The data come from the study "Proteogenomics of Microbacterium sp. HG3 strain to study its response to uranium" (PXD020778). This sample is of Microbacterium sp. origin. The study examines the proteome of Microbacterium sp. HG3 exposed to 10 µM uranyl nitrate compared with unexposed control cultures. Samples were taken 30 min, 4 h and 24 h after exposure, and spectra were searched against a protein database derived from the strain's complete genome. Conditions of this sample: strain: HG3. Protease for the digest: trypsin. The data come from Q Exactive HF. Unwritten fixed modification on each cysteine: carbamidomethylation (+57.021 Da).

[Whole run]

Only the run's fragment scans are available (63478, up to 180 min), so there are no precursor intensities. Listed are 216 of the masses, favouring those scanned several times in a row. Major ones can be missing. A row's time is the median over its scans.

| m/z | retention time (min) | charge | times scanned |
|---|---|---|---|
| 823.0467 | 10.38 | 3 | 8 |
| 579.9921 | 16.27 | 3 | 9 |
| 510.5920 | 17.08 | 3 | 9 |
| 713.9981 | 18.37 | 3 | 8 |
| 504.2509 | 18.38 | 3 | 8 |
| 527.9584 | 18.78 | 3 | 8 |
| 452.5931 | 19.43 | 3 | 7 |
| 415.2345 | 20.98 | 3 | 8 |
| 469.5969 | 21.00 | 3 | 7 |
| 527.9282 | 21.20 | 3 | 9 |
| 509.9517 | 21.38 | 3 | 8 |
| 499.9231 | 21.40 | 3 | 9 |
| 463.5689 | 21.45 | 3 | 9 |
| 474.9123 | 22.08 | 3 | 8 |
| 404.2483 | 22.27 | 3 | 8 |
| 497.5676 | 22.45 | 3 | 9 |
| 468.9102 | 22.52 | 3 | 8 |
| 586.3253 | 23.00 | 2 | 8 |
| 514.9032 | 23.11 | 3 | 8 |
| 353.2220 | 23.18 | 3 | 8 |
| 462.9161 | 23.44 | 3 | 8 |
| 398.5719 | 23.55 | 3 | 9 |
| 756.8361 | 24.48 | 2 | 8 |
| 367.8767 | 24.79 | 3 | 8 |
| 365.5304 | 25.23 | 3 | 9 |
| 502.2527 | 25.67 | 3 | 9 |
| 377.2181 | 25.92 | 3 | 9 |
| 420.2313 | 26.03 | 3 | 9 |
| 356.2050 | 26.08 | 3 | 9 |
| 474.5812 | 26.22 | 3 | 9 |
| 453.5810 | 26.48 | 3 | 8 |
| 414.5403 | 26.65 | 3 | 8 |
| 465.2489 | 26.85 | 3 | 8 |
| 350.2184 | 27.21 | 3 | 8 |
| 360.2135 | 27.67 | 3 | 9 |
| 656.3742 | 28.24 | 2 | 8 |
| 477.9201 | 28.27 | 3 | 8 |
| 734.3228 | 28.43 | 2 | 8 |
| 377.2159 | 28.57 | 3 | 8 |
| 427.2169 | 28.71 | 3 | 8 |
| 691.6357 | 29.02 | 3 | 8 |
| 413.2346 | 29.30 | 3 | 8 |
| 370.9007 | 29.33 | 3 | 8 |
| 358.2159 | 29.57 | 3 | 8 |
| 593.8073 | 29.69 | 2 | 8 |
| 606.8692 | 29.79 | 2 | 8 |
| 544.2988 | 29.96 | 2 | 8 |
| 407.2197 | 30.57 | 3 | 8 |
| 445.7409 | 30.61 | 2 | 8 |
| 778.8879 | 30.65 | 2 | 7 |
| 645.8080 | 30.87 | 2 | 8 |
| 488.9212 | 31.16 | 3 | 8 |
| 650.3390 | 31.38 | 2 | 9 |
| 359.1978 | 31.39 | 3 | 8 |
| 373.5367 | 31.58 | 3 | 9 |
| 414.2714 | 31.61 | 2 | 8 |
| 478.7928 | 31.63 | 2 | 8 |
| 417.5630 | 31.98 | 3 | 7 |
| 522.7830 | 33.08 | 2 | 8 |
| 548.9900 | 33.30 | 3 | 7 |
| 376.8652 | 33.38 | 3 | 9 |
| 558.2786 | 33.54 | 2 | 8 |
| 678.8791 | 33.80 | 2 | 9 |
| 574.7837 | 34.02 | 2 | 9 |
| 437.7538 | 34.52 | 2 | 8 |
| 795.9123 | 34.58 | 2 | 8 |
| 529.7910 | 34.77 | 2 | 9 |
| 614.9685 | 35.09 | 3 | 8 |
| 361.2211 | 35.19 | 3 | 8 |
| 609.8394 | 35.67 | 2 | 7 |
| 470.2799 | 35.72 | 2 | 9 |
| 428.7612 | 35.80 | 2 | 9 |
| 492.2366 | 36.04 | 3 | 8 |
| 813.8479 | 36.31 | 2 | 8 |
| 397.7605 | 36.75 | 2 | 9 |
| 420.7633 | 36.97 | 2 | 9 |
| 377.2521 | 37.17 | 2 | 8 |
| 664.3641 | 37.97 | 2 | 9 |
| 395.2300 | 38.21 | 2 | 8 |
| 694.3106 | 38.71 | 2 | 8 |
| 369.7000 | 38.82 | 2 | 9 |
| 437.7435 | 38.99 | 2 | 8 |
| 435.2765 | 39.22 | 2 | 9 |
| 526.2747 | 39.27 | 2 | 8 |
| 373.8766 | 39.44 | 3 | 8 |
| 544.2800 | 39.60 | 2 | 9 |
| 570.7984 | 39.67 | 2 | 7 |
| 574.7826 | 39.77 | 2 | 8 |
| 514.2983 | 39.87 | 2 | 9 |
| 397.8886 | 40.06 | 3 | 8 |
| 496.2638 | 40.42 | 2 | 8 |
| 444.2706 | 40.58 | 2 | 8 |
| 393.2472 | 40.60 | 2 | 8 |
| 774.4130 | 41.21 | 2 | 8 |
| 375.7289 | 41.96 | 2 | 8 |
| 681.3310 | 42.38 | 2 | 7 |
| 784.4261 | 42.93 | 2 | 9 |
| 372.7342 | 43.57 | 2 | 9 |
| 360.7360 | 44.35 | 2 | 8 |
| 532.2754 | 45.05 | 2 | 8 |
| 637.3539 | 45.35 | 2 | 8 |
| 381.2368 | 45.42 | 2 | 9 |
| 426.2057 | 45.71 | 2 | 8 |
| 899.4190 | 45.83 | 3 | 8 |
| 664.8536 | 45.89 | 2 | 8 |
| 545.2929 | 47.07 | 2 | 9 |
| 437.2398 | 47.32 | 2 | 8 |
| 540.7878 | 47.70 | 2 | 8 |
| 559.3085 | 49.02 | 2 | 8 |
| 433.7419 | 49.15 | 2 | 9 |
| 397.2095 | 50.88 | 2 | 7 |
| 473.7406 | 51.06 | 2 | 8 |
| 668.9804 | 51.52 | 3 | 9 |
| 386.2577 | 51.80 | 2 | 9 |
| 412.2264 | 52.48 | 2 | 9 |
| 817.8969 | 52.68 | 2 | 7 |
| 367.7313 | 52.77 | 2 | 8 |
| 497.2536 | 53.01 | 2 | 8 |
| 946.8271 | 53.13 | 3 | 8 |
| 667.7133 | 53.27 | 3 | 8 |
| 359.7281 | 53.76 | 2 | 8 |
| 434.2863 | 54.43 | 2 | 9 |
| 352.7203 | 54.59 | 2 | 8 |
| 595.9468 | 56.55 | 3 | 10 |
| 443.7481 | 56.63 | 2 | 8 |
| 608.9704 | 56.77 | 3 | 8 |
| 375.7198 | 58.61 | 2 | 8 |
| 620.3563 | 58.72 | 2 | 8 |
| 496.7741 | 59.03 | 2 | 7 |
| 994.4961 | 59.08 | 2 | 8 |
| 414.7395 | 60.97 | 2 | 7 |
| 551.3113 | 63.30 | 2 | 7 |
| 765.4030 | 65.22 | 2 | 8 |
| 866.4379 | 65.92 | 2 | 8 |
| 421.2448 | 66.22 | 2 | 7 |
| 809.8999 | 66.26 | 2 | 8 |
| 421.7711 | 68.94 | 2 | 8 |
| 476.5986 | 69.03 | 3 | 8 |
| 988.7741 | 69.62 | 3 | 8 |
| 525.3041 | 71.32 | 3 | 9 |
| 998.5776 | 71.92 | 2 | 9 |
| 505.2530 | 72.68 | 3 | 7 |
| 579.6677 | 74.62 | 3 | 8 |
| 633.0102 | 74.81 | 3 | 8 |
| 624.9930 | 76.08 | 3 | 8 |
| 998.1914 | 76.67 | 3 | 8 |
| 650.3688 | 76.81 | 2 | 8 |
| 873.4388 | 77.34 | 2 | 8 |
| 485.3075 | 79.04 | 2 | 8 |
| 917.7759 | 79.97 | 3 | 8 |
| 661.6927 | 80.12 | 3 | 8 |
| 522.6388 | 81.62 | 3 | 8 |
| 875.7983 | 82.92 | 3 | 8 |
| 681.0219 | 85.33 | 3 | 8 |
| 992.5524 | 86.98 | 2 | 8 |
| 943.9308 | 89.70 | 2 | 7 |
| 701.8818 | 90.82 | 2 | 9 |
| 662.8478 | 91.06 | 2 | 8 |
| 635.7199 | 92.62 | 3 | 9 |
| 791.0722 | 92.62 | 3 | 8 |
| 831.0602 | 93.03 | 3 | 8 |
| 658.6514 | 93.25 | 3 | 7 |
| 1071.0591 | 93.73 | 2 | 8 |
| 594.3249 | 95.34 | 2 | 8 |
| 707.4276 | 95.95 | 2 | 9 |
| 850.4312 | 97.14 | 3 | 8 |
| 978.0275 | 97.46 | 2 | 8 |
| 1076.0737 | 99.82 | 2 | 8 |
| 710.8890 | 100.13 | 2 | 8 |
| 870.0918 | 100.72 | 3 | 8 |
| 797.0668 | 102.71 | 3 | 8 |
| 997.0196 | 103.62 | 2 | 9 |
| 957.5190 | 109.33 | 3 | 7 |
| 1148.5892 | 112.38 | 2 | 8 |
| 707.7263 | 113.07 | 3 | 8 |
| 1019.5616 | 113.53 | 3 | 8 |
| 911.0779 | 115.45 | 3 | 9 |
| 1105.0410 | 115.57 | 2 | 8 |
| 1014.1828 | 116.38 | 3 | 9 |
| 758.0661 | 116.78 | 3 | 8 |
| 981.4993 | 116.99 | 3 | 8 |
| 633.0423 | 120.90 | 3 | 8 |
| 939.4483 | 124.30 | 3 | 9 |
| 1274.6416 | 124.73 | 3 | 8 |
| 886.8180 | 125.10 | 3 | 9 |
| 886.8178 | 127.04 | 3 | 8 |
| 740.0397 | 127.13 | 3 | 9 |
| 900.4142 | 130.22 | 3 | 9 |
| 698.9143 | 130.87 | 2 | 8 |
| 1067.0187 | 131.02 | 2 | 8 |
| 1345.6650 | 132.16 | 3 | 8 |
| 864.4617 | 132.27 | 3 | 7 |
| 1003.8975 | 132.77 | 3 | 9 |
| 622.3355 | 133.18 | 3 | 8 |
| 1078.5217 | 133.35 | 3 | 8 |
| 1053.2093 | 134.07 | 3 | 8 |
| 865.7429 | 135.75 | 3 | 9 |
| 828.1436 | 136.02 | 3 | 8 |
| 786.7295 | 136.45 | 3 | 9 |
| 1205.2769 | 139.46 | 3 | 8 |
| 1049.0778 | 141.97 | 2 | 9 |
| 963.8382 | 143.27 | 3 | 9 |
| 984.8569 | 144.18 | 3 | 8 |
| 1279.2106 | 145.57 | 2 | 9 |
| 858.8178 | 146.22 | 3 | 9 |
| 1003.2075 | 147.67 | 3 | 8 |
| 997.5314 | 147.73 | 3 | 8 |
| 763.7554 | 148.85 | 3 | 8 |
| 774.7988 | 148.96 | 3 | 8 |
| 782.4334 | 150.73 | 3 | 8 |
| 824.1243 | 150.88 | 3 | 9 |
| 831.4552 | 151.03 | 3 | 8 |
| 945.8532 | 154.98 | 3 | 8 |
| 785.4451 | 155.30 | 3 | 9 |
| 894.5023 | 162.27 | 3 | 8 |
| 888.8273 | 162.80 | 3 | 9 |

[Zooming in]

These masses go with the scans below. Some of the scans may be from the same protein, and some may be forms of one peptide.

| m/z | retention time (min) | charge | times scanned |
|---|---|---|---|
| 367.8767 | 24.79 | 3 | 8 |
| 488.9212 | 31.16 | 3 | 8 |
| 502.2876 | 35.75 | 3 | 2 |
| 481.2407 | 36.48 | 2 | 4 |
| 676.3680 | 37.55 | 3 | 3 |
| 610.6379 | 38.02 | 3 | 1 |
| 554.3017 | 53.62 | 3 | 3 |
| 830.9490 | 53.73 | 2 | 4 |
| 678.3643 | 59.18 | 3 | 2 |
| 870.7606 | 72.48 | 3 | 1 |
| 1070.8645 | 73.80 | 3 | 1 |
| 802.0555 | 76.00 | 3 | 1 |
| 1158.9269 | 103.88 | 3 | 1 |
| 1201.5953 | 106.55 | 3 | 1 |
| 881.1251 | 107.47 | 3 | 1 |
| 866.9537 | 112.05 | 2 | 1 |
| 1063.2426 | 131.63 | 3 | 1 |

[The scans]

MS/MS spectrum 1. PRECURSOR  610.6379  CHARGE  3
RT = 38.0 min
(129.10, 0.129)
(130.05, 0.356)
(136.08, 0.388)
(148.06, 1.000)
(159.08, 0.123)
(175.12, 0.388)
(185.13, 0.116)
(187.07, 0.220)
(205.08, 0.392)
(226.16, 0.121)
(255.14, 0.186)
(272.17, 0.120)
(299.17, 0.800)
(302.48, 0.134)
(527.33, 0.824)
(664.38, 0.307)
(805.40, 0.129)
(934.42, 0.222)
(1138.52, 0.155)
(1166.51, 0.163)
Possible identities:
* ERLDAGYETMHGVVPR [0.90]
Annotated peaks: 175.12 y1, 272.17 y2, 527.33 y5, 664.38 y6, 934.42 b8, 1166.51 b10, 255.14 y2-NH3, 1138.52 a10, 159.08 internal DA-CO, 187.07 internal DA, 136.08 Y immonium

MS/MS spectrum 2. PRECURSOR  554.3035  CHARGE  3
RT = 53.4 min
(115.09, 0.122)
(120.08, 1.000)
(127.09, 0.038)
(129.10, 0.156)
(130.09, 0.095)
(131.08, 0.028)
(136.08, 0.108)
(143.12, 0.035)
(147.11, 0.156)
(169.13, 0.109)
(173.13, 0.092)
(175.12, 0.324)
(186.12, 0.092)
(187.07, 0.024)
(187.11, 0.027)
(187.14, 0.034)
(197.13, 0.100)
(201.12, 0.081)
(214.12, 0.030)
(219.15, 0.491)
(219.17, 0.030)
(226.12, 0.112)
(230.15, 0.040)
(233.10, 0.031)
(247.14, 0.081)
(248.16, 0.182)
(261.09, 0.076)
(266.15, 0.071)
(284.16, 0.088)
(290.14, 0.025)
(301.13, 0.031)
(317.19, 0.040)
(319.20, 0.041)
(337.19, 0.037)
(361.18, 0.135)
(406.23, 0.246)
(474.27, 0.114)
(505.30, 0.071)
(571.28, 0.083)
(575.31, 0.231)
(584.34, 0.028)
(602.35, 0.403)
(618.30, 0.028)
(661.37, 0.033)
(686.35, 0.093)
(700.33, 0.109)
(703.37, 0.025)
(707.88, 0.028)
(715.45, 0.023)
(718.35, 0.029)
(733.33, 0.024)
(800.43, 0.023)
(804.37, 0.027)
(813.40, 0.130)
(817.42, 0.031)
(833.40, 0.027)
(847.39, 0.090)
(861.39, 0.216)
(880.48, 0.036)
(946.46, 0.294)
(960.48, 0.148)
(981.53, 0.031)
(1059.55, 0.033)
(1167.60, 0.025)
Possible identities:
* VFGERIDEIPVSATK [0.99]
Annotated peaks: 147.11 y1, 248.16 y2, 319.20 y3, 406.23 y4, 505.30 y5, 602.35 y6, 707.88 y13 2+, 247.14 b2, 817.42 b7, 946.46 b8, 1059.55 b9, 129.10 y1-H2O, 130.09 y1-NH3, 230.15 y2-H2O, 584.34 y6-H2O, 219.15 a2, 169.13 internal PV-CO, 187.07 internal GE, 187.11 internal VS, 197.13 internal PV, 266.15 internal PVS-H2O, 284.16 internal PVS, 120.08 F immonium

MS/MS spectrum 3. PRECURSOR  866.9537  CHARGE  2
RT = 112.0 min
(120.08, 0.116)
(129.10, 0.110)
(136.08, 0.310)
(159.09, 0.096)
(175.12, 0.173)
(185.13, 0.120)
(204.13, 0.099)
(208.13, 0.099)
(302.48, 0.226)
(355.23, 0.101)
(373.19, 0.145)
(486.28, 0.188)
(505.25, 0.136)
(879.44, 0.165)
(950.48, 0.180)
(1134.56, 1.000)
Possible identities:
* IAMLGLPSAGFGIDWGK [0.90]
Annotated peaks: 204.13 y2, 505.25 y4, 879.44 y8, 950.48 y9, 1134.56 y11, 185.13 b2, 486.28 b5, 129.10 y1-H2O, 373.19 y3-NH3, 120.08 F immonium, 159.09 W immonium

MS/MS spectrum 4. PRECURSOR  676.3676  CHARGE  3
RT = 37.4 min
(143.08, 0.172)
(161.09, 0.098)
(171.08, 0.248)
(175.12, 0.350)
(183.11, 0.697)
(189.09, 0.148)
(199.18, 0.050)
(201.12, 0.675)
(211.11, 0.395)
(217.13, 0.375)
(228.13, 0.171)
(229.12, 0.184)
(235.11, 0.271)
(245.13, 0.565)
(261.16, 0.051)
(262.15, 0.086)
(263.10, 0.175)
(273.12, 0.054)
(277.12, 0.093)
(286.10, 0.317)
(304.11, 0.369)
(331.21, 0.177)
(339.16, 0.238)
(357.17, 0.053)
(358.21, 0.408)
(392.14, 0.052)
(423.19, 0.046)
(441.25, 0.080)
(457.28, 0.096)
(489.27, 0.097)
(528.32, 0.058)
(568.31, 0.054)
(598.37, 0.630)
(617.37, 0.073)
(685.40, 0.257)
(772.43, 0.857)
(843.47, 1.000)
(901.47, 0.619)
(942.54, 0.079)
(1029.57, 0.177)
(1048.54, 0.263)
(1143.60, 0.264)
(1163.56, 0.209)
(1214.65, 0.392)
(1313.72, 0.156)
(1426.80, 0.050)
Possible identities:
* EVQPFLVANSVPEKGKER [0.99]
Annotated peaks: 175.12 y1, 489.27 y4, 617.37 y5, 843.47 y7, 942.54 y8, 1029.57 y9, 1143.60 y10, 1214.65 y11, 1313.72 y12, 1426.80 y13, 229.12 b2, 357.17 b3, 211.11 b2-H2O, 339.16 b3-H2O, 201.12 a2, 273.12 internal ANS, 358.21 internal PFL, 457.28 internal PFLV, 528.32 internal PFLVA

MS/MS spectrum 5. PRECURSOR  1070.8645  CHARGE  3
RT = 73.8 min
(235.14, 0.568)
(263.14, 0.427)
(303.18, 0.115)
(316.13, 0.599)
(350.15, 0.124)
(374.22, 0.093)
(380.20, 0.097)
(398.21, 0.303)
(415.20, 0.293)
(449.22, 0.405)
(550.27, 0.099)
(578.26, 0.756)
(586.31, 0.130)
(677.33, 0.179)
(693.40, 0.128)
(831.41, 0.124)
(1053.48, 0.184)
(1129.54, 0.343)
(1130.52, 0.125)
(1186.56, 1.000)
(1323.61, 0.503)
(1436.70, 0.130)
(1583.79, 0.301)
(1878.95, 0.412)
Possible identities:
* VYWEVSGNPDGKPVVFLHGGPGSGTSPWQR [0.90]
Annotated peaks: 303.18 y2, 586.31 y4, 831.41 y7, 1129.54 y11, 1186.56 y12, 1323.61 y13, 1436.70 y14, 1583.79 y15, 1878.95 y18, 263.14 b2, 449.22 b3, 578.26 b4, 677.33 b5, 235.14 a2, 550.27 a4, 316.13 internal WE, 350.15 internal YW, 398.21 internal PDGK, 415.20 internal WEV

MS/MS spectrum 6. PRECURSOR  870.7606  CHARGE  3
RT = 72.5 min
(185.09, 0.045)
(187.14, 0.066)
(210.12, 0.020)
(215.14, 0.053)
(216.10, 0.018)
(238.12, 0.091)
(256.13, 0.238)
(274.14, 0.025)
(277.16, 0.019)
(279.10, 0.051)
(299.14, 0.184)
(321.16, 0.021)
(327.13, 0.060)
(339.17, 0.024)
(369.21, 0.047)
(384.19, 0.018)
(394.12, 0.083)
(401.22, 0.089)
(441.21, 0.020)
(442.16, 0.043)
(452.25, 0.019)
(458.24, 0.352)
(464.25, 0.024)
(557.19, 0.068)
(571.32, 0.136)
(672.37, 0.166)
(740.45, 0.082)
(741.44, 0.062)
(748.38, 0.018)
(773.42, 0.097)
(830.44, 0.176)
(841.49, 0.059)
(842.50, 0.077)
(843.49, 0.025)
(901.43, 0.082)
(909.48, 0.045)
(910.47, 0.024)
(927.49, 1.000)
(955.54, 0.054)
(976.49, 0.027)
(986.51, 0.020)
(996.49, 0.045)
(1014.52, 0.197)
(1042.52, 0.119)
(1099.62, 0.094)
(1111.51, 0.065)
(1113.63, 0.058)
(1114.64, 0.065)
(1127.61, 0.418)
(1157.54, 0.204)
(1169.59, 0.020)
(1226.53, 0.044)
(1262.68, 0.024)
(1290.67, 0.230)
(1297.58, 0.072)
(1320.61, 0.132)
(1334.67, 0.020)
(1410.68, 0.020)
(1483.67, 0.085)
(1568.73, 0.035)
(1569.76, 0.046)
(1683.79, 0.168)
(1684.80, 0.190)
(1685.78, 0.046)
Possible identities:
* ATTLADGRDLIYYDDPGTTLGPER [0.99]
Annotated peaks: 401.22 y3, 458.24 y4, 571.32 y5, 672.37 y6, 773.42 y7, 830.44 y8, 927.49 y9, 464.25 y9 2+, 1042.52 y10, 1157.54 y11, 1320.61 y12, 1483.67 y13, 274.14 b3, 901.43 b9, 1014.52 b10, 1127.61 b11, 1290.67 b12, 1683.79 b15, 384.19 y3-NH3, 441.21 y4-NH3, 277.16 y5-H2O 2+, 909.48 y9-H2O, 910.47 y9-NH3, 256.13 b3-H2O, 369.21 b4-H2O, 1099.62 a11, 1262.68 a12, 187.14 internal TL-CO, 215.14 internal TL, 279.10 internal YD, 299.14 internal YY-CO, 327.13 internal YY, 394.12 internal YDD, 442.16 internal YYD, 557.19 internal YYDD, 1684.80 b15 iso1

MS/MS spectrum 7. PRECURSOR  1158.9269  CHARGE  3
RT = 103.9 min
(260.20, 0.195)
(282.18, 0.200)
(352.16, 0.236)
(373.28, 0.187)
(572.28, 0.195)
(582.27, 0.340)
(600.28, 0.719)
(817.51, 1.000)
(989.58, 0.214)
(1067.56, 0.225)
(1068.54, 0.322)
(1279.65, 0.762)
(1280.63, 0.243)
Possible identities:
* HVDTFPGLTVPDPSYHGASYTAAVGDPLAYIIK at M+2 [0.90]
Annotated peaks: 260.20 y2, 373.28 y3, 817.51 y7, 989.58 y9, 352.16 b3, 600.28 b5, 1067.56 b10, 1279.65 b12, 582.27 b5-H2O, 572.28 a5, 282.18 internal PLA

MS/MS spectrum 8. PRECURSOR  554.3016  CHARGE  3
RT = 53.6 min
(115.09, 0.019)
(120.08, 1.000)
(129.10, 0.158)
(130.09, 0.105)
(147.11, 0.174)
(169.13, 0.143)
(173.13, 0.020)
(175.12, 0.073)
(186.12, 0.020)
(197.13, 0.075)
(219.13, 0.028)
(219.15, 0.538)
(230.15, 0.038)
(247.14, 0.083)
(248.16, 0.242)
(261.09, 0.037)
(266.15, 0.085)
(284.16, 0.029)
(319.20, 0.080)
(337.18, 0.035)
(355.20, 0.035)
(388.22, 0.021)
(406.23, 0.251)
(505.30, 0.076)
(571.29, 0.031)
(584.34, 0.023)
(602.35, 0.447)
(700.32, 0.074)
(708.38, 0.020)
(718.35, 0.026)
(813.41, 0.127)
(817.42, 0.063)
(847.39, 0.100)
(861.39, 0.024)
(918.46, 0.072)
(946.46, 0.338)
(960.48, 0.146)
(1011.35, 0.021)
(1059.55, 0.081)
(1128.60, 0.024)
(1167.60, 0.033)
Same precursor as scan 2 and at about the same time. The peaks in common include scan 2's b8, b9, y1, y2, y3, y4, y5 and y6.
Possible identities:
* VFGERIDEIPVSATK [0.99]
Annotated peaks: 147.11 y1, 248.16 y2, 319.20 y3, 406.23 y4, 505.30 y5, 602.35 y6, 247.14 b2, 817.42 b7, 946.46 b8, 1059.55 b9, 129.10 y1-H2O, 130.09 y1-NH3, 230.15 y2-H2O, 388.22 y4-H2O, 584.34 y6-H2O, 219.15 a2, 918.46 a8, 169.13 internal PV-CO, 197.13 internal PV, 266.15 internal PVS-H2O, 284.16 internal PVS, 355.20 internal PVSA, 120.08 F immonium

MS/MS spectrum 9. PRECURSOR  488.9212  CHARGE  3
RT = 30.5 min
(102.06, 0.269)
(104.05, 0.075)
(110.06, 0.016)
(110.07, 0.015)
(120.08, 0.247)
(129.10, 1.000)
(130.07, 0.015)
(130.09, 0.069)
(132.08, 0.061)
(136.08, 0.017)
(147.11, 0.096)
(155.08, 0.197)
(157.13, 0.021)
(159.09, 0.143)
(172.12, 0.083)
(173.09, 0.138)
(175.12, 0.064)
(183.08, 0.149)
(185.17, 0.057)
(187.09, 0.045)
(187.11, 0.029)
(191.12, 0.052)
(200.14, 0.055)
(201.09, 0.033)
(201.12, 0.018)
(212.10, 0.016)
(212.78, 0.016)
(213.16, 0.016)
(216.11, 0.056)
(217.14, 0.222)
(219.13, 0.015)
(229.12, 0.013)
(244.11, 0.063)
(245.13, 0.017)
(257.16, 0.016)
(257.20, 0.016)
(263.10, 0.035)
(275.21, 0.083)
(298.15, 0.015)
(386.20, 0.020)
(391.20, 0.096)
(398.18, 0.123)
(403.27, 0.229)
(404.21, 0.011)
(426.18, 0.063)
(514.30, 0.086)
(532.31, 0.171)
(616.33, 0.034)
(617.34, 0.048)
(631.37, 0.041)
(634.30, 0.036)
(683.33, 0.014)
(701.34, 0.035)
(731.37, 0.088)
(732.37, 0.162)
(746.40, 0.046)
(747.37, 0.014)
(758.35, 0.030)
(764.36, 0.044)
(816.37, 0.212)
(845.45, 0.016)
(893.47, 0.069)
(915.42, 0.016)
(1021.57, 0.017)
Possible identities:
* EAGWKFDVEGAKK [0.99]
Annotated peaks: 147.11 y1, 275.21 y2, 403.27 y4, 532.31 y5, 631.37 y6, 746.40 y7, 893.47 y8, 1021.57 y9, 201.09 b2, 129.10 y1-H2O, 130.09 y1-NH3, 257.20 y2-H2O, 514.30 y5-H2O, 183.08 b2-H2O, 426.18 b4-H2O, 701.34 b6-H2O, 816.37 b7-H2O, 102.06 a1, 173.09 a2, 200.14 internal AK, 201.12 internal VE-CO, 216.11 internal GW-CO, 229.12 internal VE, 244.11 internal GW, 257.16 internal GAK, 263.10 internal FD, 386.20 internal EGAK, 391.20 internal KFD, 120.08 F immonium, 159.09 W immonium

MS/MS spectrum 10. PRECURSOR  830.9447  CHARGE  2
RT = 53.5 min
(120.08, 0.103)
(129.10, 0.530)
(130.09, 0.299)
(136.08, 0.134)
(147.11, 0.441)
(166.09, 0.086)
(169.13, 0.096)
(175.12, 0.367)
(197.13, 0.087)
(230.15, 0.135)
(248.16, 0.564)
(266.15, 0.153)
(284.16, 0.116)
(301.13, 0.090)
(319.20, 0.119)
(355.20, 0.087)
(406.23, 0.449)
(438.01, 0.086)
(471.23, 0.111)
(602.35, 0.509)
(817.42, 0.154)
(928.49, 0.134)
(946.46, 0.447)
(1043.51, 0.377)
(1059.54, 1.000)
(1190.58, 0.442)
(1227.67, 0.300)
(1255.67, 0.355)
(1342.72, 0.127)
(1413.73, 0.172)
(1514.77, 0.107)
The same neutral mass as scan 8, at another charge and at about the same time. Shared peaks include scan 8's b7, b8, b9, y1, y2, y3, y4 and y6.
Possible identities:
* VFGERIDEIPVSATK [0.90]
Annotated peaks: 147.11 y1, 248.16 y2, 319.20 y3, 406.23 y4, 602.35 y6, 817.42 b7, 946.46 b8, 1059.54 b9, 1255.67 b11, 1342.72 b12, 1413.73 b13, 1514.77 b14, 129.10 y1-H2O, 130.09 y1-NH3, 230.15 y2-H2O, 1227.67 a11, 169.13 internal PV-CO, 197.13 internal PV, 266.15 internal PVS-H2O, 284.16 internal PVS, 355.20 internal PVSA, 120.08 F immonium

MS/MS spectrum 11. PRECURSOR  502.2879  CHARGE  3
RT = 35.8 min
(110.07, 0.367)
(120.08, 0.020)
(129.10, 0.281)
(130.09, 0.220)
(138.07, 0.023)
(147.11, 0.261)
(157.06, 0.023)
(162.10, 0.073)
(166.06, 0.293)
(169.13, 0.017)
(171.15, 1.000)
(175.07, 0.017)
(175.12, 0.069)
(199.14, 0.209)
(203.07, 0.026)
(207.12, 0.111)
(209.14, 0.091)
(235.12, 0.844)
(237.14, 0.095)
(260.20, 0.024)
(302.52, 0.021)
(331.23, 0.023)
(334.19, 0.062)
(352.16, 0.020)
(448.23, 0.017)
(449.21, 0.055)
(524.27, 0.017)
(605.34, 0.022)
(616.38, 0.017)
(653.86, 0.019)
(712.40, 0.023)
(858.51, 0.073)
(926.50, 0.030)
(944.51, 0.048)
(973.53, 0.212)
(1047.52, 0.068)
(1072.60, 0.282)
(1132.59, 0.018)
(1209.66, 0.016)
Possible identities:
* VVPHVDLEREALK [0.99]
Annotated peaks: 147.11 y1, 260.20 y2, 331.23 y3, 616.38 y5, 858.51 y7, 973.53 y8, 1072.60 y9, 1209.66 y10, 605.34 y10 2+, 653.86 y11 2+, 199.14 b2, 129.10 y1-H2O, 130.09 y1-NH3, 171.15 a2, 207.12 internal PH-CO, 209.14 internal HV-CO, 235.12 internal PH, 237.14 internal HV, 334.19 internal VPH, 352.16 internal HVD, 449.21 internal PHVD, 110.07 H immonium

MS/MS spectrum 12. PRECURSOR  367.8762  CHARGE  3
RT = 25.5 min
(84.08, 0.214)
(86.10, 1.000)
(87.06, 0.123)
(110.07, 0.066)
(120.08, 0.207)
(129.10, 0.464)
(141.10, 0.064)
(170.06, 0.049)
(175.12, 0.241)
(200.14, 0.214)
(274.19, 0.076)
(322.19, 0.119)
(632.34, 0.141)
Possible identities:
* KKPAPEEFR [0.55]
* none of these [0.45]
Annotated peaks: 175.12 y1, 322.19 y2, 129.10 b2 2+, 84.08 K-NH3 immonium, 120.08 F immonium

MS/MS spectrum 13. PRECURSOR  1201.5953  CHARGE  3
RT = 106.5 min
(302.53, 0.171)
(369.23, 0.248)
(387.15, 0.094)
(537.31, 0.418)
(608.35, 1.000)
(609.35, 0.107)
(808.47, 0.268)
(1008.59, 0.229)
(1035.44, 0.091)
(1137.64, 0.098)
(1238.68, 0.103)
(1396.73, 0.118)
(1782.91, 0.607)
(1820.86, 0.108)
Possible identities:
* TGIEGWFDEPTTGTITLPSSDGTTETVTVAPAPPR at M+1 [0.90]
Annotated peaks: 369.23 y3, 537.31 y5, 608.35 y6, 808.47 y8, 1008.59 y10, 1137.64 y11, 1238.68 y12, 1396.73 y14, 1782.91 y18, 1035.44 b9, 387.15 internal PSSD

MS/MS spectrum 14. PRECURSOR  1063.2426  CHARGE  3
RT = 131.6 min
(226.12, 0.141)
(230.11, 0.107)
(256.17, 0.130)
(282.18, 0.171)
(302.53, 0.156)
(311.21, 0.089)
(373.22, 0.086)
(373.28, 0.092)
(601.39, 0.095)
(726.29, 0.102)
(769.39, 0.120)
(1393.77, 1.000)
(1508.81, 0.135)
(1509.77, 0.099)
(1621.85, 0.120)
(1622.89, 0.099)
Possible identities:
* ALATGPAILLADEATSALDPQTTHEVLDLLK [0.60]
* none of these [0.40]
Annotated peaks: 373.28 y3, 601.39 y5, 1393.77 y12, 1508.81 y13, 256.17 b3, 226.12 internal PQ, 230.11 internal QT, 282.18 internal PAI

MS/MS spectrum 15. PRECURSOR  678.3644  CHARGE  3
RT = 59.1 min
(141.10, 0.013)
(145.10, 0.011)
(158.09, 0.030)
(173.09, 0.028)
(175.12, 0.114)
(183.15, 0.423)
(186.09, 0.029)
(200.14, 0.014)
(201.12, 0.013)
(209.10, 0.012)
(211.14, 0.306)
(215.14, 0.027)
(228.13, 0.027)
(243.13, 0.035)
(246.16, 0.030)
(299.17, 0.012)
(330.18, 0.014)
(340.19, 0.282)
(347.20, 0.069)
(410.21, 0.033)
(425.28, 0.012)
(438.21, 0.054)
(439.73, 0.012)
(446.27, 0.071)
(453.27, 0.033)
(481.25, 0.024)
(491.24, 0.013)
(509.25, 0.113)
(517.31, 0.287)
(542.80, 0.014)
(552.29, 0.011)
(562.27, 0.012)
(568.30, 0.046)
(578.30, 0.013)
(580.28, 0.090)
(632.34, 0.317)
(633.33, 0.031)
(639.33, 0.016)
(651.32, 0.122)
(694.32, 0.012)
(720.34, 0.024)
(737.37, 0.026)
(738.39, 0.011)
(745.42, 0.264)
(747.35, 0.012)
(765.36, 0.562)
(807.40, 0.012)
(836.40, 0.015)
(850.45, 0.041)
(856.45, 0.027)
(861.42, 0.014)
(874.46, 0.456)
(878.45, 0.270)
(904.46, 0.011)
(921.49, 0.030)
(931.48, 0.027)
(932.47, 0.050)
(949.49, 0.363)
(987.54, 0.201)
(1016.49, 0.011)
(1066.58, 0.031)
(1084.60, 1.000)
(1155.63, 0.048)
Possible identities:
* ATQHAAANLAPLEIDAVTAR [0.99]
Annotated peaks: 175.12 y1, 246.16 y2, 347.20 y3, 446.27 y4, 517.31 y5, 632.34 y6, 745.42 y7, 874.46 y8, 987.54 y9, 1084.60 y10, 542.80 y10 2+, 1155.63 y11, 173.09 b2, 438.21 b4, 509.25 b5, 580.28 b6, 651.32 b7, 765.36 b8, 878.45 b9, 439.73 b9 2+, 949.49 b10, 158.09 y1-NH3, 330.18 y3-NH3, 856.45 y8-H2O, 1066.58 y10-H2O, 491.24 b5-H2O, 562.27 b6-H2O, 747.35 b8-H2O, 861.42 b9-NH3, 931.48 b10-H2O, 932.47 b10-NH3, 145.10 a2, 410.21 a4, 481.25 a5, 552.29 a6, 737.37 a8, 850.45 a9, 921.49 a10, 183.15 internal PL-CO, 186.09 internal AN, 200.14 internal NL-CO, 201.12 internal VT, 209.10 internal HA, 211.14 internal PL, 215.14 internal LE-CO, 228.13 internal NL, 243.13 internal LE, 299.17 internal ANL, 340.19 internal PLE, 453.27 internal PLEI, 639.33 internal PLEIDA

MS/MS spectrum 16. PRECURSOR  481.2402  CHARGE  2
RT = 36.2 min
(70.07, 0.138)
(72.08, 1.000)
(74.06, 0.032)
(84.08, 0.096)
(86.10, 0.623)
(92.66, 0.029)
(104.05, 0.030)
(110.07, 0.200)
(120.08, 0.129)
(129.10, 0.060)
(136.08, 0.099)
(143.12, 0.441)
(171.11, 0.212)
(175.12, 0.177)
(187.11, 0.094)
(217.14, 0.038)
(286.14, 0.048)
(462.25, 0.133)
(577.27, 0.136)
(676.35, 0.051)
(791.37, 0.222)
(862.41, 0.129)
Possible identities:
* VADVDWTR [0.99]
Annotated peaks: 175.12 y1, 462.25 y3, 577.27 y4, 676.35 y5, 791.37 y6, 862.41 y7, 171.11 b2, 286.14 b3, 143.12 a2, 72.08 V immonium, 74.06 T immonium

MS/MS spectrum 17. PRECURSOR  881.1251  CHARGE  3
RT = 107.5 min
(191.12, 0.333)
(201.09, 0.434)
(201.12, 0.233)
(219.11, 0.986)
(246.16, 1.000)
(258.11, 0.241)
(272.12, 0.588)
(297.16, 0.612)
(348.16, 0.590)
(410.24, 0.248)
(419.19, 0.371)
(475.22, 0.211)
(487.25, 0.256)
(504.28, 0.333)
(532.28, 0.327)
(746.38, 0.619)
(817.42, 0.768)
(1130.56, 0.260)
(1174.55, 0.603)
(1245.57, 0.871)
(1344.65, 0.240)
Possible identities:
* FAEALPGAALATALVANNEAGTINDAR [0.90]
Annotated peaks: 246.16 y2, 475.22 y4, 746.38 y7, 817.42 y8, 1174.55 y11, 1245.57 y12, 1344.65 y13, 219.11 b2, 348.16 b3, 419.19 b4, 532.28 b5, 191.12 a2, 504.28 a5, 201.09 internal AE, 258.11 internal EAG, 272.12 internal AEA, 297.16 internal PGAA, 410.24 internal PGAAL

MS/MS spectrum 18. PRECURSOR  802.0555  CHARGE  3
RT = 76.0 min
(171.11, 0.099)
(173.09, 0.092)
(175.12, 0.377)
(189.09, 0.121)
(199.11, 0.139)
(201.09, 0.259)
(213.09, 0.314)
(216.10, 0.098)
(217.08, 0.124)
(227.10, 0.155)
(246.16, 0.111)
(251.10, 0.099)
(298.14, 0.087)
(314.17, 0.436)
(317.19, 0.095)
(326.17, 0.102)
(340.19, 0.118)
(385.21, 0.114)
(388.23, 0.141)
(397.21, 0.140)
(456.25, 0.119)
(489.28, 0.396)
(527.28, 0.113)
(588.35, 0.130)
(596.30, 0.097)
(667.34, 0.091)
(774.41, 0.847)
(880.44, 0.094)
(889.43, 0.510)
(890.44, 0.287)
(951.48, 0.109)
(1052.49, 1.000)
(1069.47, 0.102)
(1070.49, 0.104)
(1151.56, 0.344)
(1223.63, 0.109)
Possible identities:
* AELAAASAGDPDLAVYDGEVTAAAR [0.90]
Annotated peaks: 175.12 y1, 246.16 y2, 317.19 y3, 388.23 y4, 489.28 y5, 588.35 y6, 774.41 y8, 1052.49 y10, 1151.56 y11, 201.09 b2, 314.17 b3, 385.21 b4, 456.25 b5, 527.28 b6, 1069.47 b12, 596.30 b7-H2O, 667.34 b8-H2O, 173.09 a2, 171.11 internal AV, 213.09 internal DP, 216.10 internal SAG, 326.17 internal PDL, 397.21 internal PDLA

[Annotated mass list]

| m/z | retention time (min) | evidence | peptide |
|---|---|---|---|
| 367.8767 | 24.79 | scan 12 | KKPAPEEFR (uncertain) |
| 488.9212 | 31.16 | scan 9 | EAGWKFDVEGAKK |
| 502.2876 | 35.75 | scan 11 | VVPHVDLEREALK |
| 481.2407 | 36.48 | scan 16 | VADVDWTR |
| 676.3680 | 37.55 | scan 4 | EVQPFLVANSVPEKGKER |
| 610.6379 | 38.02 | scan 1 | ERLDAGYETMHGVVPR |
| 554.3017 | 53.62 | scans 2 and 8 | VFGERIDEIPVSATK |
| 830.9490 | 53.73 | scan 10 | VFGERIDEIPVSATK |
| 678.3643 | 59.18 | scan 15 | ATQHAAANLAPLEIDAVTAR |
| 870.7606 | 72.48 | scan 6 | ATTLADGRDLIYYDDPGTTLGPER |
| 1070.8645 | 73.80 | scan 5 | VYWEVSGNPDGKPVVFLHGGPGSGTSPWQR |
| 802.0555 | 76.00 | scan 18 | AELAAASAGDPDLAVYDGEVTAAAR |
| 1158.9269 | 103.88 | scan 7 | HVDTFPGLTVPDPSYHGASYTAAVGDPLAYIIK at M+2 |
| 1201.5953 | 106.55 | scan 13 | TGIEGWFDEPTTGTITLPSSDGTTETVTVAPAPPR at M+1 |
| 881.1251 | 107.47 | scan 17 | FAEALPGAALATALVANNEAGTINDAR |
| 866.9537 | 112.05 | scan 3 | IAMLGLPSAGFGIDWGK |
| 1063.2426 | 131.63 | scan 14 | ALATGPAILLADEATSALDPQTTHEVLDLLK (uncertain) |